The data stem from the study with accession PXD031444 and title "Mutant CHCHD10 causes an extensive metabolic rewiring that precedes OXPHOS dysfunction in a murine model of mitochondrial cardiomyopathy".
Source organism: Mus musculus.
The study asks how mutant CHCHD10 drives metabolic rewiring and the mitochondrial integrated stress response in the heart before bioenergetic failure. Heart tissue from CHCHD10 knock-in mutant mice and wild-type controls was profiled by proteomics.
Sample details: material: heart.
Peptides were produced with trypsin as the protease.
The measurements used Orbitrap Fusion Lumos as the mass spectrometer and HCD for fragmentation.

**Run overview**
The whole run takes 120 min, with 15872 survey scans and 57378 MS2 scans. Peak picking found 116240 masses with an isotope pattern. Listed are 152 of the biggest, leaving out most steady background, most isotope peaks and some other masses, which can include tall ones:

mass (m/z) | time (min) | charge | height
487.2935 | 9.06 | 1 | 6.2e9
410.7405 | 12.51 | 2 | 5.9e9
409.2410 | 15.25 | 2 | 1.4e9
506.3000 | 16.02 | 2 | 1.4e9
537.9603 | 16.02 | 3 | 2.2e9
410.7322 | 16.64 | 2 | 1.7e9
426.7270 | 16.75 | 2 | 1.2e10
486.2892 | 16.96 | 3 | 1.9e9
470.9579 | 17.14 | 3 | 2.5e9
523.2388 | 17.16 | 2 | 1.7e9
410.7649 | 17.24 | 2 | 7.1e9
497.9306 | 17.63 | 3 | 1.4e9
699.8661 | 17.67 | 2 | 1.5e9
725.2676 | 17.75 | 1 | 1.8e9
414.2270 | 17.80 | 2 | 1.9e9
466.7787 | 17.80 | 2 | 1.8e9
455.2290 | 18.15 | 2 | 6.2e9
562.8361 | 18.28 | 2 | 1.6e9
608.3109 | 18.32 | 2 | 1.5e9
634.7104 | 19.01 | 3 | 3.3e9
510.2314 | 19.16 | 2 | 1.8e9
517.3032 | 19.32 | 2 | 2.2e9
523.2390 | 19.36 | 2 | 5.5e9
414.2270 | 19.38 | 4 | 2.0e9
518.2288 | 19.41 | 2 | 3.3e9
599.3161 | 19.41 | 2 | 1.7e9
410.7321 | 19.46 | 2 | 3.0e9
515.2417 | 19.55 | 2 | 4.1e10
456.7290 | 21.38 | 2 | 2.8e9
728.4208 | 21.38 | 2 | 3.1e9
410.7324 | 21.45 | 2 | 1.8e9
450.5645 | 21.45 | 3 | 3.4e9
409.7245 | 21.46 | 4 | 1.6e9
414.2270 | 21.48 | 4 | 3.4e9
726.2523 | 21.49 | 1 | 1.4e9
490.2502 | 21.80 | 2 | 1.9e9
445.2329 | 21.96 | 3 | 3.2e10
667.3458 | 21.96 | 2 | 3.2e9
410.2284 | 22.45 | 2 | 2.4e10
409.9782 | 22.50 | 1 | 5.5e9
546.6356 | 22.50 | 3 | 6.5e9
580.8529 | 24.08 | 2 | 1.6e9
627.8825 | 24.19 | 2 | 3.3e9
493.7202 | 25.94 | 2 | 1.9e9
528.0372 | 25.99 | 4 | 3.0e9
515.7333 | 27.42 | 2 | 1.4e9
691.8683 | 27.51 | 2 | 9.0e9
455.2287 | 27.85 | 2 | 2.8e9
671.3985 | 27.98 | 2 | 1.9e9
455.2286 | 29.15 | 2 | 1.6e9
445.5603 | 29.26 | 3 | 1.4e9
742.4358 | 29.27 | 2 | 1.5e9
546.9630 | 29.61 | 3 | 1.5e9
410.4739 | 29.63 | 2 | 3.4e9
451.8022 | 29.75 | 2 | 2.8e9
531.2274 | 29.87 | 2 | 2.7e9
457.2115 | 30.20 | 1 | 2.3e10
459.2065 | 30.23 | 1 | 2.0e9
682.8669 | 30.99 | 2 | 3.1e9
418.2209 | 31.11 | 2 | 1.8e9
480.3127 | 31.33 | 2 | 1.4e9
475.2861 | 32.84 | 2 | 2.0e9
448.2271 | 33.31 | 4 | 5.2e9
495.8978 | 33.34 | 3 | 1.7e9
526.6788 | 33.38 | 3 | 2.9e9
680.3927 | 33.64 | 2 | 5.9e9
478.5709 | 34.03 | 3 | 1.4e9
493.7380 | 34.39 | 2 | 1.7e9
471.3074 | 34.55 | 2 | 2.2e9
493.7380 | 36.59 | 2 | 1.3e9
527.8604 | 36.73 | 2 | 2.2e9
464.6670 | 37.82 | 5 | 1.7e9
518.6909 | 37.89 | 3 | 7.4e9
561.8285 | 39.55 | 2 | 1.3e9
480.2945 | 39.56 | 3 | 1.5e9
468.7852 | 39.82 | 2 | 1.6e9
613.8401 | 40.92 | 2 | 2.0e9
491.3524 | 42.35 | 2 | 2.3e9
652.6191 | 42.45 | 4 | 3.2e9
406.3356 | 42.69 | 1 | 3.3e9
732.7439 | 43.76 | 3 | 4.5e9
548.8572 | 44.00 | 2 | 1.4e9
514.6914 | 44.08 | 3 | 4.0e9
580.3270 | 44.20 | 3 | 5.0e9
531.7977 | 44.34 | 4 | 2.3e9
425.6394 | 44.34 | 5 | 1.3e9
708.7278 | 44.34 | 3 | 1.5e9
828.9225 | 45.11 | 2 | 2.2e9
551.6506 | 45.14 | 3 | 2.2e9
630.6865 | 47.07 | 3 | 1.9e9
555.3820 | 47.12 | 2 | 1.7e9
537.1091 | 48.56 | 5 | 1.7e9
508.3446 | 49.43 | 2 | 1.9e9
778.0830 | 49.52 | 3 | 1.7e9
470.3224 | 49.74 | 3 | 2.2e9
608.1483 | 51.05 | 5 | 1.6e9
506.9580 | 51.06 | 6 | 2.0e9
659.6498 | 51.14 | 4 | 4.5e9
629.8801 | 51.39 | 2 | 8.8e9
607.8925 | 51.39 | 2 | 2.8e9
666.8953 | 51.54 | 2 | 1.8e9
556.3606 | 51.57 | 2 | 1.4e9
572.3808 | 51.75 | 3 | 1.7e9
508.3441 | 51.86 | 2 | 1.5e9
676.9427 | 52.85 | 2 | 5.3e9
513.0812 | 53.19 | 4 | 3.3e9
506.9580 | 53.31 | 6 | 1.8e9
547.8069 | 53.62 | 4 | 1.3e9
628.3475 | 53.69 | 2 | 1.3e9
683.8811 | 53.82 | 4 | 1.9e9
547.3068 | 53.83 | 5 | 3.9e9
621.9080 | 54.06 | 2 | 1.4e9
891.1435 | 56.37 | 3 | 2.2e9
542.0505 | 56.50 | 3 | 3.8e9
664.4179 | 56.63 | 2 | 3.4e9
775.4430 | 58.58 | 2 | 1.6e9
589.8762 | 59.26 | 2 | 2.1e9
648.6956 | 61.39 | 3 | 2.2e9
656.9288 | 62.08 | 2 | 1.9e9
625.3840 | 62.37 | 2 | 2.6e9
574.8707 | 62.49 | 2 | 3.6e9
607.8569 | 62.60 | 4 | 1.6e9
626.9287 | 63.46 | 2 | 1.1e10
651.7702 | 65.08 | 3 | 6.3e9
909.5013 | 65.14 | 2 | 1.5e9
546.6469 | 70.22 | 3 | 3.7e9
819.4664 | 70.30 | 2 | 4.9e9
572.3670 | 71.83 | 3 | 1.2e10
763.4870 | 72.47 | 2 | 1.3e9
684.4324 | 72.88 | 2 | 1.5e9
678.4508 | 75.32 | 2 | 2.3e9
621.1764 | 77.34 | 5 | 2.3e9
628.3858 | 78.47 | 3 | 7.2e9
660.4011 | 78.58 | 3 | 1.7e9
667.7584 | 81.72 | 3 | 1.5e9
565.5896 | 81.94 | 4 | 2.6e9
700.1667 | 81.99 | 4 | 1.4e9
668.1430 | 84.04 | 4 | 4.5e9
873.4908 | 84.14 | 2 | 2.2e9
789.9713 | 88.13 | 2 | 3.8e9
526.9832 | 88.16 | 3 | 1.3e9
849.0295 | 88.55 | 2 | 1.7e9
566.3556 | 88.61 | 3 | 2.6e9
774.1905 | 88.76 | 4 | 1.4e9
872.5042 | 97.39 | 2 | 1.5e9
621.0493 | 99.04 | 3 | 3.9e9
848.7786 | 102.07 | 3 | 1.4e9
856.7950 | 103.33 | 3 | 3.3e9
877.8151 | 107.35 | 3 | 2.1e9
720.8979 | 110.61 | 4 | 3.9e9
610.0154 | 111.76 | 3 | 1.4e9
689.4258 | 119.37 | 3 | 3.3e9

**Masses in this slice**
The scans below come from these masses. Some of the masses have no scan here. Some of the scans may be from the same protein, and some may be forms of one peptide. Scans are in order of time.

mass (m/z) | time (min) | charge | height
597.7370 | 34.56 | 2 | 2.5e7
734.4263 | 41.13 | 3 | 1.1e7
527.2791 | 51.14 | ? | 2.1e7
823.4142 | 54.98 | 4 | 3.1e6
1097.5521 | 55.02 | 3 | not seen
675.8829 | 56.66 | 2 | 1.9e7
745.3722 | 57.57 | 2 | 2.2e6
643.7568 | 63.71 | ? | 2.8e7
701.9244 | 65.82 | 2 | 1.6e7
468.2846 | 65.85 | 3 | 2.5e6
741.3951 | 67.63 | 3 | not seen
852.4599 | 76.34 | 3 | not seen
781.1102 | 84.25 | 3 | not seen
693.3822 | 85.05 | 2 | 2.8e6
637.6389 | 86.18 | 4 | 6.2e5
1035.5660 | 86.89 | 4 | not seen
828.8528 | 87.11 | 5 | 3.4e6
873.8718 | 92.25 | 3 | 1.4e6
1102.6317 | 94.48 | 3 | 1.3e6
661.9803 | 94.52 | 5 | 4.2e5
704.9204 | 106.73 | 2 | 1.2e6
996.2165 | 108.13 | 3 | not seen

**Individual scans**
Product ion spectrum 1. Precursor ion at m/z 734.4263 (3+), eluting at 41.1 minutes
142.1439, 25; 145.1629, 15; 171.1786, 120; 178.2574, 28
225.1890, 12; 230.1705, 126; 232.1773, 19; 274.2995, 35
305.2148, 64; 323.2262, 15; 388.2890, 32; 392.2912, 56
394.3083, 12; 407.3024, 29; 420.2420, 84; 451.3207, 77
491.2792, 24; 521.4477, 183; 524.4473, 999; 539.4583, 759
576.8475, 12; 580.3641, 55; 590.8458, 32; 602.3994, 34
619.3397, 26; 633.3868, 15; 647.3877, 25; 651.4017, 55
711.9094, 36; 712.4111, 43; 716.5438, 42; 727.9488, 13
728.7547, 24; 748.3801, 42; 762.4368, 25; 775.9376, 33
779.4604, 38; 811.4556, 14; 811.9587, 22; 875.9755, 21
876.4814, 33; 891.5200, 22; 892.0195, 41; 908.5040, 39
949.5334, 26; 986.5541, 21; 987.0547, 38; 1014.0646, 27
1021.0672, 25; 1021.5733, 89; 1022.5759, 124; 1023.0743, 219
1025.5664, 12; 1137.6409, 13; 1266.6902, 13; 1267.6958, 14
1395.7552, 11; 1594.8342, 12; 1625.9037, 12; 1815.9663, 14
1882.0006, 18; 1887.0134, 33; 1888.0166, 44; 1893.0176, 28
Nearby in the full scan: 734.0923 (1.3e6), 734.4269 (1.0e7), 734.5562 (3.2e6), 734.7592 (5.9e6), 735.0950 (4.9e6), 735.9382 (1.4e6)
Suggested sequence: (tmtpro)-DAQEK(tmtpro)LEQAEK(tmtpro) (firm)
From: Tropomyosin beta chain (Tpm2, P58774)
Matched peaks: 305.2148 is whole tag, 420.2420 is b1, 451.3207 is y1, 491.2792 is b2, 580.3641 is y2, 590.8458 is b5^2+, 619.3397 is b3, 633.3868 is y3-18, 647.3877 is b6^2+, 651.4017 is y3, 711.9094 is b7^2+, 712.4111 is b7^2+ isotope, 728.7547 is prec-17^3+, 748.3801 is b4, 762.4368 is y4-17, 775.9376 is b8^2+, 779.4604 is y4, 811.4556 is b9^2+, 811.9587 is b9^2+ isotope, 875.9755 is b10^2+, 876.4814 is b10^2+ isotope, 891.5200 is y10^2+, 892.0195 is y10^2+ isotope, 908.5040 is y5

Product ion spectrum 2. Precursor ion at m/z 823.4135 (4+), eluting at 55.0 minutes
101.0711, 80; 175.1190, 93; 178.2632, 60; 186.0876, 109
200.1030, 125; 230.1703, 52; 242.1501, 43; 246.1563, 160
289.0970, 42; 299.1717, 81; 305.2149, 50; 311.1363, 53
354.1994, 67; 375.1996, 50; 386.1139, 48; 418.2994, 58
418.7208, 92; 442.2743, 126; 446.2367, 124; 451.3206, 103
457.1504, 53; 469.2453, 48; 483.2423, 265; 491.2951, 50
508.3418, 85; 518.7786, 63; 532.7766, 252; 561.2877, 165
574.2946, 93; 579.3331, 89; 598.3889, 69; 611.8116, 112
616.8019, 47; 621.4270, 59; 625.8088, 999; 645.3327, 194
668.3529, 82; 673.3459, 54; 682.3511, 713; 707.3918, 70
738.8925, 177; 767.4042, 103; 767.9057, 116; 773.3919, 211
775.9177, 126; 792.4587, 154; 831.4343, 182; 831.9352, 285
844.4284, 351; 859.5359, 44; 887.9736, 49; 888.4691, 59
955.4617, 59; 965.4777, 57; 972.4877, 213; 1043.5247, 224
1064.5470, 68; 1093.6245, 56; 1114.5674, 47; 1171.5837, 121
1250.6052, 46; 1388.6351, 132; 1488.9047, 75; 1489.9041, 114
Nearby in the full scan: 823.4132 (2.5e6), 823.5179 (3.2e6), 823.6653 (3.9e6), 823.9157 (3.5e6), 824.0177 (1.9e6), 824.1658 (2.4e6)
Suggested sequence: (tmtpro)-HHQEEVGELLGQIQGC(cam)GAAQAQAQAEAR (firm)
From: Neurofilament heavy polypeptide (Nefh, P19246)
Matched peaks: 101.0711 is imm Q, 175.1190 is y1, 186.0876 is int(GQ), 200.1030 is int(AQ), 242.1501 is int(QI), 246.1563 is y2, 289.0970 is int(C(cam)GA), 299.1717 is int(LGQ), 305.2149 is whole tag, 354.1994 is b3^2+, 375.1996 is y3, 418.7208 is b4^2+, 442.2743 is b1, 446.2367 is y4, 483.2423 is b5^2+, 532.7766 is b6^2+, 561.2877 is b7^2+, 574.2946 is y5, 579.3331 is b2, 616.8019 is b8-18^2+, 625.8088 is b8^2+, 645.3327 is y6, 673.3459 is b9-18^2+, 682.3511 is b9^2+, 707.3918 is b3, 738.8925 is b10^2+, 767.4042 is b11^2+, 767.9057 is b11^2+ isotope, 773.3919 is y7, 831.4343 is b12^2+, 831.9352 is b12^2+ isotope, 844.4284 is y8, 887.9736 is b13^2+, 888.4691 is b13^2+ isotope, 955.4617 is y9-17, 965.4777 is b5, 972.4877 is y9, 1043.5247 is y10, 1064.5470 is b6, 1114.5674 is y11, 1171.5837 is y12, 1250.6052 is b8, 1388.6351 is y14

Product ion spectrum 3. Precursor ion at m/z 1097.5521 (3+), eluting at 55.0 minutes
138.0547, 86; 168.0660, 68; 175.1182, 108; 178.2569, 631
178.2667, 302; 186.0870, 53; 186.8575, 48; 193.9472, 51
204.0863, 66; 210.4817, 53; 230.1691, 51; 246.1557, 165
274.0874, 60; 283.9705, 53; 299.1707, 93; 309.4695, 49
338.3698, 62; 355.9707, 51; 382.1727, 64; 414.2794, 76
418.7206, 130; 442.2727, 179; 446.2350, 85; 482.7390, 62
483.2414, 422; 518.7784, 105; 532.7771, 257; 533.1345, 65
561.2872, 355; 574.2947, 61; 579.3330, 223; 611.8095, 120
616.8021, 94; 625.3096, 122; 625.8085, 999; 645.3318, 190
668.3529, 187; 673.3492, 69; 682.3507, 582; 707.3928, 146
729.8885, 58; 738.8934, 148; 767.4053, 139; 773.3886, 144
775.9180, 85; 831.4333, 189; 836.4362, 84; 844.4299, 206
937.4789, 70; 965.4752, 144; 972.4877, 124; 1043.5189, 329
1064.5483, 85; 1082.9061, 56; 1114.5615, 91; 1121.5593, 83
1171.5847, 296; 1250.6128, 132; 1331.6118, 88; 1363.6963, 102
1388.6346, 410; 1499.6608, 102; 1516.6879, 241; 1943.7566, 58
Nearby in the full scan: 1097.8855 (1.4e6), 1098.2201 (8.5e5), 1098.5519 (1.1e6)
Same neutral mass as scan 2, in a different charge state and at about the same time. Shared peaks include that scan's y6, y7, y8, y9, y10, y11, y12 and y14.
Suggested sequence: (tmtpro)-HHQEEVGELLGQIQGC(cam)GAAQAQAQAEAR (firm)
From: Neurofilament heavy polypeptide (Nefh, P19246)
Matched peaks: 175.1182 is y1, 186.0870 is int(GQ), 246.1557 is y2, 299.1707 is int(LGQ), 414.2794 is a1, 418.7206 is b4^2+, 442.2727 is b1, 446.2350 is y4, 483.2414 is b5^2+, 532.7771 is b6^2+, 561.2872 is b7^2+, 574.2947 is y5, 579.3330 is b2, 616.8021 is b8-18^2+, 625.8085 is b8^2+, 645.3318 is y6, 673.3492 is b9-18^2+, 682.3507 is b9^2+, 707.3928 is b3, 729.8885 is b10-18^2+, 738.8934 is b10^2+, 767.4053 is b11^2+, 773.3886 is y7, 831.4333 is b12^2+, 836.4362 is b4, 844.4299 is y8, 937.4789 is a5, 965.4752 is b5, 972.4877 is y9, 1043.5189 is y10, 1064.5483 is b6, 1114.5615 is y11, 1121.5593 is b7, 1171.5847 is y12, 1250.6128 is b8, 1331.6118 is y13, 1363.6963 is b9, 1388.6346 is y14, 1499.6608 is y15-17, 1516.6879 is y15

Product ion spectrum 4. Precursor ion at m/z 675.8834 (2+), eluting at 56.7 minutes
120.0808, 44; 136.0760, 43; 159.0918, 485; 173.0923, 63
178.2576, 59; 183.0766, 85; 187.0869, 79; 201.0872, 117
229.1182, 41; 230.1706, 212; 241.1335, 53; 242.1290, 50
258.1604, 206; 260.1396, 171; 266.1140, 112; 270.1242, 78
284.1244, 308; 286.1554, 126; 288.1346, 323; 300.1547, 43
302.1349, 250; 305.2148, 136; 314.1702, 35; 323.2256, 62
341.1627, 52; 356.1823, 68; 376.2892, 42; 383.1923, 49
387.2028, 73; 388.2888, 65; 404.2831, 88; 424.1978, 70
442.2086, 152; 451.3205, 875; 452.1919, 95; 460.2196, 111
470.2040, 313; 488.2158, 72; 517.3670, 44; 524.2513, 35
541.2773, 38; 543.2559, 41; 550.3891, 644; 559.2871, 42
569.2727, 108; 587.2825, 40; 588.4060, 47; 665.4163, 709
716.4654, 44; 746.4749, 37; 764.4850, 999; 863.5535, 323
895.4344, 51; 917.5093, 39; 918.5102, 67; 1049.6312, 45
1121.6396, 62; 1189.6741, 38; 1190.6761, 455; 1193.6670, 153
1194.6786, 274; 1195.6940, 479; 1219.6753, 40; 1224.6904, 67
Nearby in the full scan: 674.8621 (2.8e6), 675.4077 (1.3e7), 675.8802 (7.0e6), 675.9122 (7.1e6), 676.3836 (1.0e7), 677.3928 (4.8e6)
Suggested sequence: EATWVVDVK(tmtpro) (firm)
From: Sterol carrier protein 2 (Scp2, P32020)
Matched peaks: 159.0918 is imm W, 173.0923 is a2, 183.0766 is b2-18, 201.0872 is b2, 258.1604 is int(WV-28), 260.1396 is int(TW-28), 270.1242 is int(TW-18), 284.1244 is b3-18, 286.1554 is int(WV), 288.1346 is int(TW), 302.1349 is b3, 305.2148 is whole tag, 314.1702 is int(VVD), 387.2028 is int(TWV), 451.3205 is y1, 460.2196 is a4, 470.2040 is b4-18, 488.2158 is b4, 550.3891 is y2, 559.2871 is a5, 569.2727 is b5-18, 587.2825 is b5, 665.4163 is y3, 746.4749 is y4-18, 764.4850 is y4, 863.5535 is y5, 1049.6312 is y6

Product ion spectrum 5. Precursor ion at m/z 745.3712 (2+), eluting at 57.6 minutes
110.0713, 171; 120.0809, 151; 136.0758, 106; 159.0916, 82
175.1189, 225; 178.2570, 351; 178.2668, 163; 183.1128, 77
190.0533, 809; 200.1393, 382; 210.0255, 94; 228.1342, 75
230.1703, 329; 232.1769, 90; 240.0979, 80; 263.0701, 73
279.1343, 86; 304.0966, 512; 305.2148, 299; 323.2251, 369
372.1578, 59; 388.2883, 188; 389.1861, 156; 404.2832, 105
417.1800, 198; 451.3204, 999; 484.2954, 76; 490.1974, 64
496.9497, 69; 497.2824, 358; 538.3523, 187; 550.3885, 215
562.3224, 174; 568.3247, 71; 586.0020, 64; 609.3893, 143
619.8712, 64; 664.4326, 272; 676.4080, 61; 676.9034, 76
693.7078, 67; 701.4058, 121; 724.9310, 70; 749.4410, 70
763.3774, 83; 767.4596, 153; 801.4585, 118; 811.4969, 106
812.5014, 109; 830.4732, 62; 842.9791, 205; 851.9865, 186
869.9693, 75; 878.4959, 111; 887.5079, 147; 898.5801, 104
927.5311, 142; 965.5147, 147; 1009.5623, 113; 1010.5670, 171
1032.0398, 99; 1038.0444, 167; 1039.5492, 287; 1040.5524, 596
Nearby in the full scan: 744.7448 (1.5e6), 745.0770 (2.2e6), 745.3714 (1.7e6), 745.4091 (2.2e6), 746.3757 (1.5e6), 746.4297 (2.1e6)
Suggested sequence: (ac)-M(ox)NIM(ox)DFNVK(tmtpro) (firm)
From: Endophilin-B1 (Sh3glb1, Q9JK48)
Matched peaks: 120.0809 is imm F, 190.0533 is b1, 240.0979 is b2-64, 304.0966 is b2, 305.2148 is whole tag, 389.1861 is a3, 417.1800 is b3, 451.3204 is y1, 490.1974 is int(NIM(ox)D), 550.3885 is y2, 664.4326 is y3, 811.4969 is y4, 812.5014 is y4 isotope, 1009.5623 is y6-64

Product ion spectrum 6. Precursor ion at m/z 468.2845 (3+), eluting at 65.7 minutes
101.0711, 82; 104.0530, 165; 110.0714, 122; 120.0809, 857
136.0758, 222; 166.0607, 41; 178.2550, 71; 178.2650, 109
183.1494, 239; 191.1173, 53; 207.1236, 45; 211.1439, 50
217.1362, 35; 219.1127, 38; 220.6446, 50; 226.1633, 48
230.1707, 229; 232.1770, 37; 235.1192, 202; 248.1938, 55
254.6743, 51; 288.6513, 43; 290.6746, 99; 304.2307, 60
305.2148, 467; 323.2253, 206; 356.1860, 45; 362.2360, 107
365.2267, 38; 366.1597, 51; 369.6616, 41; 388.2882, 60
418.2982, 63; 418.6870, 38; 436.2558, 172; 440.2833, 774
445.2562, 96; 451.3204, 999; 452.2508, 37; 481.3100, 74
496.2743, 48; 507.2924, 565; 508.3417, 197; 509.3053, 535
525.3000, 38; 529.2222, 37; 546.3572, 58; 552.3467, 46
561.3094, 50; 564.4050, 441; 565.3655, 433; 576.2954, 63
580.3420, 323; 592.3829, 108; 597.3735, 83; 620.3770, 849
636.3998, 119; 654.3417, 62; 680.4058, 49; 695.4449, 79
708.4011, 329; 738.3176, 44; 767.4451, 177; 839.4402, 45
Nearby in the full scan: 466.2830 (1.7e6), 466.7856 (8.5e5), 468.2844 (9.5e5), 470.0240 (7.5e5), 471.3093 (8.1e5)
Suggested sequence: (tmtpro)-MALFAGGK(tmtpro) (firm)
From: Transmembrane emp24 domain-containing protein 4 (Tmed4, Q8R1V4)
Matched peaks: 104.0530 is imm M, 120.0809 is imm F, 191.1173 is int(FA-28), 219.1127 is int(FA), 226.1633 is y1^2+, 254.6743 is y2^2+, 305.2148 is whole tag, 436.2558 is b1, 451.3204 is y1, 507.2924 is b2, 508.3417 is y2, 565.3655 is y3, 592.3829 is a3, 620.3770 is b3, 636.3998 is y4, 767.4451 is b4

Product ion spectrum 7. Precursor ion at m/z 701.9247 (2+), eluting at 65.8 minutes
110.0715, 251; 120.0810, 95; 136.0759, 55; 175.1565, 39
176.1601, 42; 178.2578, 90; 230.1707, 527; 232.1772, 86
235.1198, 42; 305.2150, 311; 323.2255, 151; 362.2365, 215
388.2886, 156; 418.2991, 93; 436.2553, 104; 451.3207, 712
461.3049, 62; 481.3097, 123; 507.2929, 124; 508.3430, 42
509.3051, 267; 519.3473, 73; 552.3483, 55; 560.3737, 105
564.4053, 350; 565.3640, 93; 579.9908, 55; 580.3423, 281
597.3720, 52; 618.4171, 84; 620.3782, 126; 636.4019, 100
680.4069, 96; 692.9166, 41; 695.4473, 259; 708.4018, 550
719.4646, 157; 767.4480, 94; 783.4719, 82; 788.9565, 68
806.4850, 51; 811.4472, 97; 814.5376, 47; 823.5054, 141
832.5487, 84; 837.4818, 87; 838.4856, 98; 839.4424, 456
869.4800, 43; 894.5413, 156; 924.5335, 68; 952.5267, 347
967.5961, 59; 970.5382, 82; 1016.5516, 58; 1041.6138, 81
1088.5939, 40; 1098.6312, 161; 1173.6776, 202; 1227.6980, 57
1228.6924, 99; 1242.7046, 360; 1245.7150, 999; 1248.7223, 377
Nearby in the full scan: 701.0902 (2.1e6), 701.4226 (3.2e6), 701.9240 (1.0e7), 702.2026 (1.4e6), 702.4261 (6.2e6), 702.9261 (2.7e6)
The same neutral mass as scan 6, at another charge and at about the same time. The peaks in common include scan 6's b1, b2, b3, b4, y1, y2, y3 and y4.
Suggested sequence: (tmtpro)-MALFAGGK(tmtpro) (firm)
From: Transmembrane emp24 domain-containing protein 4 (Tmed4, Q8R1V4)
Matched peaks: 120.0810 is imm F, 305.2150 is whole tag, 436.2553 is b1, 451.3207 is y1, 507.2929 is b2, 508.3430 is y2, 565.3640 is y3, 620.3782 is b3, 636.4019 is y4, 692.9166 is prec-18^2+, 767.4480 is b4, 783.4719 is y5, 838.4856 is b5, 924.5335 is a7, 952.5267 is b7, 967.5961 is y7

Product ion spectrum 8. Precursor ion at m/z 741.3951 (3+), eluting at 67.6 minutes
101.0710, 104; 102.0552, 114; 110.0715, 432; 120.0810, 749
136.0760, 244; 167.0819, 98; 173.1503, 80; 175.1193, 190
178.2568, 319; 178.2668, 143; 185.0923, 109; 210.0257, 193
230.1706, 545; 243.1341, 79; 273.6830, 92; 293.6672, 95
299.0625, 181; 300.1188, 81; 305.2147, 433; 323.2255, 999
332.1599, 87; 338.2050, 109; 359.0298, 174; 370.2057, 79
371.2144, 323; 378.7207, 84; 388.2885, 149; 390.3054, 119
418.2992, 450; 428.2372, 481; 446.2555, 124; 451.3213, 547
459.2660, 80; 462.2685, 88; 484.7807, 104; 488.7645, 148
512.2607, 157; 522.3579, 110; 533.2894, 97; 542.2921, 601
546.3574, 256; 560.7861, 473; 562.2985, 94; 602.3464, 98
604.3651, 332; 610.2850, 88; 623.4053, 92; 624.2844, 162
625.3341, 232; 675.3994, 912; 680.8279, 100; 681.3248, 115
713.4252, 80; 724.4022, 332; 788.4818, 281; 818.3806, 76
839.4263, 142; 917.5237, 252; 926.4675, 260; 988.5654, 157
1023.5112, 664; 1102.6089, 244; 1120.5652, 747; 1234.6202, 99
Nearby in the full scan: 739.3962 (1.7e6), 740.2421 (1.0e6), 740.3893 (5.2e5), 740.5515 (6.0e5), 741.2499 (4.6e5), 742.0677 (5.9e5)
Suggested sequence: (tmtpro)-LQELEANPPSDVYLSSR (firm)
From: Lysine-specific histone demethylase 1A (Kdm1a, Q6ZQ88)
Matched peaks: 101.0710 is imm Q, 102.0552 is imm E, 136.0760 is imm Y, 167.0819 is int(PS-18), 175.1193 is y1, 185.0923 is int(PS), 243.1341 is int(EL), 300.1188 is int(PSD), 305.2147 is whole tag, 332.1599 is y3-17, 390.3054 is a1, 418.2992 is b1, 462.2685 is y4, 512.2607 is y9^2+, 546.3574 is b2, 560.7861 is y10^2+, 625.3341 is y5, 675.3994 is b3, 724.4022 is y6, 788.4818 is b4, 839.4263 is y7, 917.5237 is b5, 926.4675 is y8, 988.5654 is b6, 1023.5112 is y9, 1102.6089 is b7, 1120.5652 is y10

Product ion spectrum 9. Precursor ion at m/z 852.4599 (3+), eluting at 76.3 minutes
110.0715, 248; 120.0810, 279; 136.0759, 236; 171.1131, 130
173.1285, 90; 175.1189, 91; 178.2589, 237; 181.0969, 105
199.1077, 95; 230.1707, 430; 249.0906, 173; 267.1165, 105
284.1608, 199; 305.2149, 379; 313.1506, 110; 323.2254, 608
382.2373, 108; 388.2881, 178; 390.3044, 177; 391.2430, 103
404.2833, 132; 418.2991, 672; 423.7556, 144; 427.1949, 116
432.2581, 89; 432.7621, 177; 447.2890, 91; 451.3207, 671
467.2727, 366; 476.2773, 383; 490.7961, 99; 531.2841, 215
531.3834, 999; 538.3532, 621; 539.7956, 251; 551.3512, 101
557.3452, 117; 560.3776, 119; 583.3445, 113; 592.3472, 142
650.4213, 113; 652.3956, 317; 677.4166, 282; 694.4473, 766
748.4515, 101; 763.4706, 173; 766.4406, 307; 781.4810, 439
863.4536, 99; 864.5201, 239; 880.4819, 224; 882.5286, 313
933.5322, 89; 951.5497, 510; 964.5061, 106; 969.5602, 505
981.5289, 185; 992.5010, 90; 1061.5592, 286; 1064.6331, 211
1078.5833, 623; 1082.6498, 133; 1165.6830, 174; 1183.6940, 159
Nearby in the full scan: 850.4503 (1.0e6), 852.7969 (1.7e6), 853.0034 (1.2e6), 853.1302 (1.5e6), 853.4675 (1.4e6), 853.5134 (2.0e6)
Suggested sequence: (tmtpro)-LIYSTSLTM(ox)FPTNNNSK(tmtpro) (firm)
From: NADH-ubiquinone oxidoreductase chain 2 (mt-Nd2, P03893)
Matched peaks: 120.0810 is imm F, 136.0759 is imm Y, 171.1131 is int(PT-28), 181.0969 is int(PT-18), 199.1077 is int(PT), 249.0906 is int(TM(ox)), 305.2149 is whole tag, 313.1506 is int(PTN), 390.3044 is a1, 418.2991 is b1, 427.1949 is int(PTNN), 451.3207 is y1, 531.2841 is y7-17^2+, 531.3834 is b2, 538.3532 is y2, 539.7956 is y7^2+, 652.3956 is y3, 694.4473 is b3, 763.4706 is b4-18, 766.4406 is y4, 781.4810 is b4, 863.4536 is y5-17, 864.5201 is b5-18, 880.4819 is y5, 882.5286 is b5, 951.5497 is b6-18, 964.5061 is y6-17, 969.5602 is b6, 981.5289 is y6, 1061.5592 is y7-17, 1064.6331 is b7-18, 1078.5833 is y7, 1082.6498 is b7, 1165.6830 is b8-18, 1183.6940 is b8

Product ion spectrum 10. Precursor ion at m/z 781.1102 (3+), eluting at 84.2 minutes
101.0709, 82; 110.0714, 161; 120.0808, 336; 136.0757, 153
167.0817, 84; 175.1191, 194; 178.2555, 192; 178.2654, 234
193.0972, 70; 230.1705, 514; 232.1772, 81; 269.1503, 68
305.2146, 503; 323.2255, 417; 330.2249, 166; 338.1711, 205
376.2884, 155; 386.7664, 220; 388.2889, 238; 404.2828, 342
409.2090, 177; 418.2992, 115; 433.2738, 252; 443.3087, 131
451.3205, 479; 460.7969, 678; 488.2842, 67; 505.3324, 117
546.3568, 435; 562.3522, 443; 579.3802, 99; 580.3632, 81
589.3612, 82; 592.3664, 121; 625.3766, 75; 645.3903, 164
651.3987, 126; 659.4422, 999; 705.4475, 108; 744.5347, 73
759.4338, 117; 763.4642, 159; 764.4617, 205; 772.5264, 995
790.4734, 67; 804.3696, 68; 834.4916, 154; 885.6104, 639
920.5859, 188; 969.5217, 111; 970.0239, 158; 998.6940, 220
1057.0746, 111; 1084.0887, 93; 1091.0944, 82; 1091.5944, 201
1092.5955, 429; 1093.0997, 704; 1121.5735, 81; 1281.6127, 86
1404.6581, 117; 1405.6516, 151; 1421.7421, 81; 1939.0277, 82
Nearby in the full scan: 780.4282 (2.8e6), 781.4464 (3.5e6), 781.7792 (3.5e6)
Suggested sequence: (tmtpro)-VTSLEEELTDLRAEK(tmtpro) (firm)
From: FK506-binding protein 15 (Fkbp15, Q6P9Q6)
Matched peaks: 305.2146 is whole tag, 376.2884 is a1, 404.2828 is b1, 451.3205 is y1, 460.7969 is y5^2+, 505.3324 is b2, 562.3522 is y2-18, 580.3632 is y2, 592.3664 is b3, 625.3766 is y8^2+, 651.3987 is y3, 705.4475 is b4, 790.4734 is y4-17, 834.4916 is b5, 920.5859 is y5, 969.5217 is y14^2+, 970.0239 is y14^2+ isotope, 1421.7421 is b10

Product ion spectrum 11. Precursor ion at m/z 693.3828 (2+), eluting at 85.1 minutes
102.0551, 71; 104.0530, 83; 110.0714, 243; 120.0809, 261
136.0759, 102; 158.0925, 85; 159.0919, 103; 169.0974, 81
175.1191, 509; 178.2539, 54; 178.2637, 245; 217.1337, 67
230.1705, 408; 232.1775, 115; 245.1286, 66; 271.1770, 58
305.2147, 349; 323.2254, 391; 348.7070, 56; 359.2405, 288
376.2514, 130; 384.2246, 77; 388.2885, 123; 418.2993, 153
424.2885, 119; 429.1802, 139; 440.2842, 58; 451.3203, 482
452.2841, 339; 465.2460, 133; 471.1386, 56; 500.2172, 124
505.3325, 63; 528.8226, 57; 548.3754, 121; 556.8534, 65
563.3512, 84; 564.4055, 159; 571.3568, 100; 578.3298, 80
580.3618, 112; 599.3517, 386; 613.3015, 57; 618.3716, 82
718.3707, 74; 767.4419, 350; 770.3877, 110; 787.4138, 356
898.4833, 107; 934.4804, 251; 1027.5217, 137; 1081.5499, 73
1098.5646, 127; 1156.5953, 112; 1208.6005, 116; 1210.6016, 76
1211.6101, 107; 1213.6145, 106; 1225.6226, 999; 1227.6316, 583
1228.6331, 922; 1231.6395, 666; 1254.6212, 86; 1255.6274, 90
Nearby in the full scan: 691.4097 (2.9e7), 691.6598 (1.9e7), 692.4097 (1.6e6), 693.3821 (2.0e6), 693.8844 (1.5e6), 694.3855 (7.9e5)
Suggested sequence: (tmtpro)-FFPAMEALR (firm)
From: Trans-1,2-dihydrobenzene-1,2-diol dehydrogenase (Dhdh, Q9DBB8)
Matched peaks: 102.0551 is imm E, 104.0530 is imm M, 120.0809 is imm F, 158.0925 is y1-17, 175.1191 is y1, 271.1770 is y2-17, 305.2147 is whole tag, 359.2405 is y3, 424.2885 is a1, 429.1802 is int(PAME), 452.2841 is b1, 500.2172 is int(PAMEA), 571.3568 is a2, 599.3517 is b2, 613.3015 is int(PAMEAL), 767.4419 is b4, 770.3877 is y7-17, 787.4138 is y7, 898.4833 is b5, 934.4804 is y8, 1027.5217 is b6, 1098.5646 is b7

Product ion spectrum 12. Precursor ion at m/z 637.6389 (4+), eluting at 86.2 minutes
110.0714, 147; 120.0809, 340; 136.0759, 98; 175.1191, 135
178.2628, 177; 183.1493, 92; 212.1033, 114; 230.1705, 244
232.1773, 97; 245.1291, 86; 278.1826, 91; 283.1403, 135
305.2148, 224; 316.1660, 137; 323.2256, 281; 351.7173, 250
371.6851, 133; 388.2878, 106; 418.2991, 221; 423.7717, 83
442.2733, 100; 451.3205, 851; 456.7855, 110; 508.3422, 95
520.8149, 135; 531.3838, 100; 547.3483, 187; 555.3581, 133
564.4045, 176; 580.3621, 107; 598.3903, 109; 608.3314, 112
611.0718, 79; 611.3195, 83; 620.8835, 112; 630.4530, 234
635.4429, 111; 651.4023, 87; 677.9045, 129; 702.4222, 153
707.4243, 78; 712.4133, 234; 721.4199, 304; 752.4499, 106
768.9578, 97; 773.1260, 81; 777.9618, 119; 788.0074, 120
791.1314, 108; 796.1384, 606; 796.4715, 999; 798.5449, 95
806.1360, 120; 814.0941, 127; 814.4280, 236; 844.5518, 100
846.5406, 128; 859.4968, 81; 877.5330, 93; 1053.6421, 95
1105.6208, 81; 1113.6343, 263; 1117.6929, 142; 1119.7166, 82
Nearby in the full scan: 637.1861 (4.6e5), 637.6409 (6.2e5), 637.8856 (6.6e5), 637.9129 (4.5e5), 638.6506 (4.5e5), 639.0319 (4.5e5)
Suggested sequence: (tmtpro)-IK(tmtpro)QDFNSLFPNAIK(tmtpro) (good)
From: Resistin (Retn, Q99P87)
Matched peaks: 120.0809 is imm F, 283.1403 is int(PNA), 305.2148 is whole tag, 418.2991 is b1, 423.7717 is y5^2+, 451.3205 is y1, 547.3483 is b4^2+, 564.4045 is y2, 620.8835 is b5^2+, 635.4429 is y3, 677.9045 is b6^2+, 712.4133 is b7-18^2+, 721.4199 is b7^2+, 768.9578 is b8-18^2+, 777.9618 is b8^2+, 846.5406 is y5

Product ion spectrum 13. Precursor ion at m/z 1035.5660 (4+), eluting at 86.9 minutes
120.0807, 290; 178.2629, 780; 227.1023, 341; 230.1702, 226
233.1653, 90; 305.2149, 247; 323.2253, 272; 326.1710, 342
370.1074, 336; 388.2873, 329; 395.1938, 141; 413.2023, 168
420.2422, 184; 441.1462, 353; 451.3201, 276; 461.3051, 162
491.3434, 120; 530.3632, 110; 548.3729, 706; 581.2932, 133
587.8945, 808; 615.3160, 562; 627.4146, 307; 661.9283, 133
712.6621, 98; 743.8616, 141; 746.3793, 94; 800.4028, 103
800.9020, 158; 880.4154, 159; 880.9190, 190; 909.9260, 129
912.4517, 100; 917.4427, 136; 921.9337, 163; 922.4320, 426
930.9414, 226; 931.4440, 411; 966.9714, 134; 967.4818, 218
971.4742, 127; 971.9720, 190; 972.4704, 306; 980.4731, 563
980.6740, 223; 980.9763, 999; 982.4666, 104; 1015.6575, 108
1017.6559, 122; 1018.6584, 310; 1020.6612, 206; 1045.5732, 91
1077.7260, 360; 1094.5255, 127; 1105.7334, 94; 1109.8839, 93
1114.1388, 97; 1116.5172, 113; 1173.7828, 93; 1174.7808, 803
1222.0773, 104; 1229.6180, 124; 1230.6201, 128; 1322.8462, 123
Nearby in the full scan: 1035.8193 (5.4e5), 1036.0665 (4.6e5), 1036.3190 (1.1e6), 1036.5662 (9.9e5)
Suggested sequence: (tmtpro)-DC(cam)GC(cam)K(tmtpro)PC(cam)IC(cam)TVPEVSSVFIFPPK(tmtpro)PK(tmtpro) (firm)
From: Igh protein (Igh, I6L985)
Matched peaks: 120.0807 is imm F, 227.1023 is int(PE), 305.2149 is whole tag, 326.1710 is int(VPE), 413.2023 is int(PEVS), 420.2422 is b1, 451.3201 is y1, 530.3632 is y2-18, 548.3729 is y2, 587.8945 is y5^2+, 615.3160 is b5^2+, 627.4146 is int(PPK(tmtpro)), 743.8616 is b7^2+, 800.4028 is b8^2+, 800.9020 is b8^2+ isotope, 880.4154 is b9^2+, 880.9190 is b9^2+ isotope, 921.9337 is b10-18^2+, 922.4320 is b10-17^2+, 930.9414 is b10^2+, 931.4440 is b10^2+ isotope, 971.4742 is b11-18^2+, 971.9720 is b11-18^2+ isotope, 972.4704 is b11-18^2+ 2nd isotope, 980.4731 is b11^2+, 980.6740 is y3, 980.9763 is b11^2+ isotope, 1077.7260 is y4, 1174.7808 is y5, 1229.6180 is b5, 1230.6201 is b5 isotope

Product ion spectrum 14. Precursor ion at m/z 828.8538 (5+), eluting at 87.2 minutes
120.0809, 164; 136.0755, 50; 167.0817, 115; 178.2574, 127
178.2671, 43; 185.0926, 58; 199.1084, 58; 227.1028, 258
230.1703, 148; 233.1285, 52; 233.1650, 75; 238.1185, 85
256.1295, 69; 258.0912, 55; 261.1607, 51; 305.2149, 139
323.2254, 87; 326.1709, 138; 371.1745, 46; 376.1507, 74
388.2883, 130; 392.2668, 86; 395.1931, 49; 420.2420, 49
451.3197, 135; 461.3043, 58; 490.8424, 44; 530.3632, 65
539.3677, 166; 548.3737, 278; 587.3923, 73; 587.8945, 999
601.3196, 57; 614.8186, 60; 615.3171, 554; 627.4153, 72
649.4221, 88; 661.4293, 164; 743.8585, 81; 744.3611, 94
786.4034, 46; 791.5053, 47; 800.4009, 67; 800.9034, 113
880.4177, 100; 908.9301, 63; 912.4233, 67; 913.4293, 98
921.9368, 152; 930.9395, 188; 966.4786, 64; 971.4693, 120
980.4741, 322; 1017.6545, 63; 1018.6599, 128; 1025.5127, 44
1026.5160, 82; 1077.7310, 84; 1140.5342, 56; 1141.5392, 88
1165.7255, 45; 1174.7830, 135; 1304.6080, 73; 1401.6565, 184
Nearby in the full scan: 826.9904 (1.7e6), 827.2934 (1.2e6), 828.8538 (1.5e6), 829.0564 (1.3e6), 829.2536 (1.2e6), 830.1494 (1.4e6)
Suggested sequence: (tmtpro)-DC(cam)GC(cam)K(tmtpro)PC(cam)IC(cam)TVPEVSSVFIFPPK(tmtpro)PK(tmtpro) at M+1 (firm)
From: Igh protein (Igh, I6L985)
Matched peaks: 120.0809 is imm F, 199.1084 is int(PE-28), 227.1028 is int(PE), 233.1650 is int(FI-28), 258.0912 is int(PC(cam)), 261.1607 is int(FI), 305.2149 is whole tag, 326.1709 is int(VPE), 371.1745 is int(PC(cam)I), 392.2668 is y5^3+, 420.2420 is b1, 451.3197 is y1, 490.8424 is y3^2+, 530.3632 is y2-18, 539.3677 is y4^2+, 548.3737 is y2, 587.8945 is y5^2+, 615.3171 is b5^2+, 627.4153 is int(PPK(tmtpro)), 661.4293 is y6^2+, 743.8585 is b7^2+, 744.3611 is b7^2+ isotope, 791.5053 is y8^2+, 800.4009 is b8^2+, 800.9034 is b8^2+ isotope, 880.4177 is b9^2+, 921.9368 is b10-18^2+, 930.9395 is b10^2+, 971.4693 is b11-18^2+, 980.4741 is b11^2+, 1077.7310 is y4, 1174.7830 is y5

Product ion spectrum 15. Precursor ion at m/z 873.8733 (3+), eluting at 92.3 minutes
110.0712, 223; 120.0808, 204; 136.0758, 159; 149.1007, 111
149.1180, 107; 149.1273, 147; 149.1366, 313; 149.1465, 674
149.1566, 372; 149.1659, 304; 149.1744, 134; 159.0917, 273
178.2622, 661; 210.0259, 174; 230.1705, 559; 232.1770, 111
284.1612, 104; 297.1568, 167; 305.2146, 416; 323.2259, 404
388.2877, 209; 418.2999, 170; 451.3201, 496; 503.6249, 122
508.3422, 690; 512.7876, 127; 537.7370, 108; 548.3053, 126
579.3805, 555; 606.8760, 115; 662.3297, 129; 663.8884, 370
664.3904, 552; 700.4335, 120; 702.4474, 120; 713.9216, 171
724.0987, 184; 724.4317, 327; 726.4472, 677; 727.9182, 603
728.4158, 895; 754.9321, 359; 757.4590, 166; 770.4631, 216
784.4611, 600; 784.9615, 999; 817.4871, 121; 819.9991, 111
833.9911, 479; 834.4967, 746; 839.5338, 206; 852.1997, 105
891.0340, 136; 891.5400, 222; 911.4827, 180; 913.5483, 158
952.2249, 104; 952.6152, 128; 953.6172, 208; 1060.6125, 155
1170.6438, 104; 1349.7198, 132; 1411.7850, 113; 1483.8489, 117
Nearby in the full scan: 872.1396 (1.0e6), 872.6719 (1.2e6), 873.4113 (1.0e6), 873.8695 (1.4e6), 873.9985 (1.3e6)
Suggested sequence: (tmtpro)-FK(tmtpro)AQQDQLVLIFAGK(tmtpro) at M+1 (firm)
From: Ubiquilin-4 (Ubqln4, Q99NB8)
Matched peaks: 120.0808 is imm F, 305.2146 is whole tag, 451.3201 is y1, 508.3422 is y2, 579.3805 is y3, 663.8884 is b6^2+, 664.3904 is b6^2+ isotope, 726.4472 is y4, 727.9182 is b7^2+, 728.4158 is b7^2+ isotope, 784.4611 is b8^2+, 784.9615 is b8^2+ isotope, 833.9911 is b9^2+, 834.4967 is b9^2+ isotope, 839.5338 is y5, 952.6152 is y6, 953.6172 is y6 isotope

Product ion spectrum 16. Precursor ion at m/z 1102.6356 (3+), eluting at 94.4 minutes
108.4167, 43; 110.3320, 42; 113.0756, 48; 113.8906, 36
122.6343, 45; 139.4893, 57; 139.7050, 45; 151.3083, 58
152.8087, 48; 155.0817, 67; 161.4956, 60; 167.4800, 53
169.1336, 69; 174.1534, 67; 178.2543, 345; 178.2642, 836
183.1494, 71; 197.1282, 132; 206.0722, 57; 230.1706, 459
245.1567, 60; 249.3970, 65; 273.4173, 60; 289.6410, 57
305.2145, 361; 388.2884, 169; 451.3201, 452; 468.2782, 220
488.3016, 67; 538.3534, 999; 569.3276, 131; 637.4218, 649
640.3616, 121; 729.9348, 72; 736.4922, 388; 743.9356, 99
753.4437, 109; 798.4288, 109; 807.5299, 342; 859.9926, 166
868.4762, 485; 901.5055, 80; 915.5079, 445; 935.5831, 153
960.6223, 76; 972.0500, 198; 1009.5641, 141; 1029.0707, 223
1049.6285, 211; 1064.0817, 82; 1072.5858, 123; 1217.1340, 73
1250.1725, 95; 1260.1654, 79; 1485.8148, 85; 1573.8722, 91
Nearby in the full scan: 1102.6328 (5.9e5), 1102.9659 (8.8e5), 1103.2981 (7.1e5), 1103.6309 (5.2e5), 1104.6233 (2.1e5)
Suggested sequence: (tmtpro)-YTALDK(tmtpro)WTNQLNSLNQAVVSK(tmtpro) (good)
From: COP9 signalosome complex subunit 2 (Cops2, P61202)
Matched peaks: 305.2145 is whole tag, 451.3201 is y1, 468.2782 is b1, 538.3534 is y2, 569.3276 is b2, 637.4218 is y3, 640.3616 is b3, 729.9348 is y11-18^2+, 736.4922 is y4, 743.9356 is b7^2+, 753.4437 is b4, 807.5299 is y5, 859.9926 is y13^2+, 868.4762 is b5, 901.5055 is y14-18^2+, 915.5079 is b10^2+, 935.5831 is y6, 972.0500 is b11^2+, 1029.0707 is b12^2+, 1049.6285 is y7, 1064.0817 is b13-17^2+, 1072.5858 is b13^2+, 1250.1725 is b16^2+

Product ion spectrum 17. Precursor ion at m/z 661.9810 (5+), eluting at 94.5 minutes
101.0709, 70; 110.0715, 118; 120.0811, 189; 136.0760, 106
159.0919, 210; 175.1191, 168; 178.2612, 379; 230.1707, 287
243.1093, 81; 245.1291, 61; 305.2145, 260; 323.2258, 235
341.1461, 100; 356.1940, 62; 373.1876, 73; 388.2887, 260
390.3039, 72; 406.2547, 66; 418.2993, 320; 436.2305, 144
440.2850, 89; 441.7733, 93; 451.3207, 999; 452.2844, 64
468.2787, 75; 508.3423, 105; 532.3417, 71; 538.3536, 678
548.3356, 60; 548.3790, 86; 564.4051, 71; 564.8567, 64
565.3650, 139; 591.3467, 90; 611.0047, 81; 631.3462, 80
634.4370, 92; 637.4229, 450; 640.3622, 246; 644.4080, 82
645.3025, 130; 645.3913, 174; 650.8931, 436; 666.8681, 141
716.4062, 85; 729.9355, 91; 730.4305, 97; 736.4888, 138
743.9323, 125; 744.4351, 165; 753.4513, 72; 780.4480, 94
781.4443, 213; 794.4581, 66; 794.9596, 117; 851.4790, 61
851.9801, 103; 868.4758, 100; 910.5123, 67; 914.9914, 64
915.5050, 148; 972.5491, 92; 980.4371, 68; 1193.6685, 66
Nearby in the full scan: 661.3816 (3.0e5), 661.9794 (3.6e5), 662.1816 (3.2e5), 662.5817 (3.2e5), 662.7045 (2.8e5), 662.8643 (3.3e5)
The same neutral mass as scan 16, in a different charge state and at about the same time. The peaks in common include that scan's b4, b5, b7^2+, b10^2+, y1, y2, y3 and y4.
Suggested sequence: (tmtpro)-YTALDK(tmtpro)WTNQLNSLNQAVVSK(tmtpro) (firm)
From: COP9 signalosome complex subunit 2 (Cops2, P61202)
Matched peaks: 101.0709 is imm Q, 136.0760 is imm Y, 159.0919 is imm W, 243.1093 is int(NQ), 305.2145 is whole tag, 356.1940 is int(NQL), 440.2850 is a1, 451.3207 is y1, 468.2787 is b1, 538.3536 is y2, 548.3356 is int(DK(tmtpro)), 637.4229 is y3, 640.3622 is b3, 650.8931 is b6^2+, 729.9355 is y11-18^2+, 730.4305 is y11-17^2+, 736.4888 is y4, 743.9323 is b7^2+, 744.4351 is b7^2+ isotope, 753.4513 is b4, 794.4581 is b8^2+, 794.9596 is b8^2+ isotope, 851.4790 is b9^2+, 851.9801 is b9^2+ isotope, 868.4758 is b5, 910.5123 is y14^2+, 915.5050 is b10^2+

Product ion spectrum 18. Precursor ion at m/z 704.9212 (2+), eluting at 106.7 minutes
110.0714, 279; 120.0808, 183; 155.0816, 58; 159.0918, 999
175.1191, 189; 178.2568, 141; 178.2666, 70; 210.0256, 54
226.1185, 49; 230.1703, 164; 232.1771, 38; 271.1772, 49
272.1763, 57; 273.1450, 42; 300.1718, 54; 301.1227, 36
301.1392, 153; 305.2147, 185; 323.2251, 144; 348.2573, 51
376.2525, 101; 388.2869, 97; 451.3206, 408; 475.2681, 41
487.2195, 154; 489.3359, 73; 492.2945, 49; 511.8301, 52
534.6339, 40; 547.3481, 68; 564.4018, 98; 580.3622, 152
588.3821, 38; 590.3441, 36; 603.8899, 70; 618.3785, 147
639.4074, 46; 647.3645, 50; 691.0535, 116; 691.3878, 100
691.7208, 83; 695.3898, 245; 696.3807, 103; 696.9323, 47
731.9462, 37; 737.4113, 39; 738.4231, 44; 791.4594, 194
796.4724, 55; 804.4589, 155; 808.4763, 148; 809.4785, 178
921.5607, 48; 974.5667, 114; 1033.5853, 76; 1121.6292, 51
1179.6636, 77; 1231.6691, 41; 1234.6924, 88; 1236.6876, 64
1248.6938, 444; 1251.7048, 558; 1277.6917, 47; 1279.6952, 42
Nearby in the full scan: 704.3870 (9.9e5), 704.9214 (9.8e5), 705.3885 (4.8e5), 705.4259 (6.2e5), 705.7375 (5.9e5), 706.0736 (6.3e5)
Suggested sequence: (tmtpro)-ALEWLGFIR (firm)
From: Igh protein (Igh, I6L985)
Matched peaks: 120.0808 is imm F, 159.0918 is imm W, 175.1191 is y1, 271.1772 is y2-17, 305.2147 is whole tag, 348.2573 is a1, 376.2525 is b1, 475.2681 is y4-17, 489.3359 is b2, 492.2945 is y4, 618.3785 is b3, 791.4594 is y6, 804.4589 is b4, 974.5667 is b6, 1033.5853 is y8, 1121.6292 is b7

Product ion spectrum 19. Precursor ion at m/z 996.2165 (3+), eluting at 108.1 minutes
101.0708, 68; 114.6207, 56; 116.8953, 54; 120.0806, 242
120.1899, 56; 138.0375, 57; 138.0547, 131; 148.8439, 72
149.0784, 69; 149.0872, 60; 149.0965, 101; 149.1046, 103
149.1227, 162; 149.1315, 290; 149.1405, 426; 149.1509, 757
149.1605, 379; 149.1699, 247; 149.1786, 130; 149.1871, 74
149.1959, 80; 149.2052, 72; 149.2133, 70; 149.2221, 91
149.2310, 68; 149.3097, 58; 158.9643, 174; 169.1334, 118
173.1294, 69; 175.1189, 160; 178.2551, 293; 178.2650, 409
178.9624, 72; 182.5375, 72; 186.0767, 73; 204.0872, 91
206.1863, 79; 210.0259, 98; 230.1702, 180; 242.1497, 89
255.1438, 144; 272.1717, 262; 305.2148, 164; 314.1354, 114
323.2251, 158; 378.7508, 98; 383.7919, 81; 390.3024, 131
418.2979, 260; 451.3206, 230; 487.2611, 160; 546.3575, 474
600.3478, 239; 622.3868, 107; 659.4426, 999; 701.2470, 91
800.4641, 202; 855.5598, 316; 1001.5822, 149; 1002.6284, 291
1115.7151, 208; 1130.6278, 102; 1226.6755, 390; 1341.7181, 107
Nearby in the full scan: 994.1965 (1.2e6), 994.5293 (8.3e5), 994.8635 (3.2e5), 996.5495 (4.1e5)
Suggested sequence: (tmtpro)-LQLPVFLQQM(ox)QNPESLSILTNPR (firm)
From: Ubiquilin-4 (Ubqln4, Q99NB8)
Matched peaks: 101.0708 is imm Q, 120.0806 is imm F, 175.1189 is y1, 255.1438 is y2-17, 272.1717 is y2, 305.2148 is whole tag, 314.1354 is int(PES), 390.3024 is a1, 418.2979 is b1, 487.2611 is y4, 546.3575 is b2, 600.3478 is y5, 659.4426 is b3, 800.4641 is y7, 855.5598 is b5, 1002.6284 is b6, 1115.7151 is b7, 1226.6755 is y11

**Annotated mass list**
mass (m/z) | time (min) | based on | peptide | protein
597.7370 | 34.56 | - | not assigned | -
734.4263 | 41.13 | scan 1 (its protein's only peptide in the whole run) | (tmtpro)-DAQEK(tmtpro)LEQAEK(tmtpro) | Tpm2 (rests on one peptide)
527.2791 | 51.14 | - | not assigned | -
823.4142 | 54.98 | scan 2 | (tmtpro)-HHQEEVGELLGQIQGC(cam)GAAQAQAQAEAR | Nefh
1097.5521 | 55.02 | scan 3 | (tmtpro)-HHQEEVGELLGQIQGC(cam)GAAQAQAQAEAR | Nefh
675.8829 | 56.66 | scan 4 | EATWVVDVK(tmtpro) | Scp2
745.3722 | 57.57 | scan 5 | (ac)-M(ox)NIM(ox)DFNVK(tmtpro) | Sh3glb1
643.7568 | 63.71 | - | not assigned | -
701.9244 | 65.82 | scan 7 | (tmtpro)-MALFAGGK(tmtpro) | Tmed4
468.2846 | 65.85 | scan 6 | (tmtpro)-MALFAGGK(tmtpro) | Tmed4
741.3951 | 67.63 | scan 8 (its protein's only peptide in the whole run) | (tmtpro)-LQELEANPPSDVYLSSR | Kdm1a (rests on one peptide)
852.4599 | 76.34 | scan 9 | (tmtpro)-LIYSTSLTM(ox)FPTNNNSK(tmtpro) | mt-Nd2
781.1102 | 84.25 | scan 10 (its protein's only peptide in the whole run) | (tmtpro)-VTSLEEELTDLRAEK(tmtpro) | Fkbp15 (rests on one peptide)
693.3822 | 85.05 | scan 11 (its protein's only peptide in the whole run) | (tmtpro)-FFPAMEALR | Dhdh (rests on one peptide)
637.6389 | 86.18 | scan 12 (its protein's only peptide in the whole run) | (tmtpro)-IK(tmtpro)QDFNSLFPNAIK(tmtpro) | Retn (rests on one peptide)
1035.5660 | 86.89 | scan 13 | (tmtpro)-DC(cam)GC(cam)K(tmtpro)PC(cam)IC(cam)TVPEVSSVFIFPPK(tmtpro)PK(tmtpro) | Igh
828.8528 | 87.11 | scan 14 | (tmtpro)-DC(cam)GC(cam)K(tmtpro)PC(cam)IC(cam)TVPEVSSVFIFPPK(tmtpro)PK(tmtpro) at M+1 | Igh
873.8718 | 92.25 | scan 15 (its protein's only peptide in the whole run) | (tmtpro)-FK(tmtpro)AQQDQLVLIFAGK(tmtpro) at M+1 | Ubqln4 (rests on one peptide)
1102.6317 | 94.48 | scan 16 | (tmtpro)-YTALDK(tmtpro)WTNQLNSLNQAVVSK(tmtpro) | Cops2
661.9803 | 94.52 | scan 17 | (tmtpro)-YTALDK(tmtpro)WTNQLNSLNQAVVSK(tmtpro) | Cops2
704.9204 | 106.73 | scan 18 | (tmtpro)-ALEWLGFIR | Igh
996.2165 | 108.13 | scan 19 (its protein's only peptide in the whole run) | (tmtpro)-LQLPVFLQQM(ox)QNPESLSILTNPR | Ubqln4 (rests on one peptide)

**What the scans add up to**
- Scans 13, 14 and 18: 2 peptides of Igh protein (Igh, I6L985). These scans cover residues 63-71 and 246-270 of its 469 residues.
- Scans 15 and 19: 2 peptides of Ubiquilin-4 (Ubqln4, Q99NB8). These scans cover residues 45-59 and 437-459 of its 596 residues.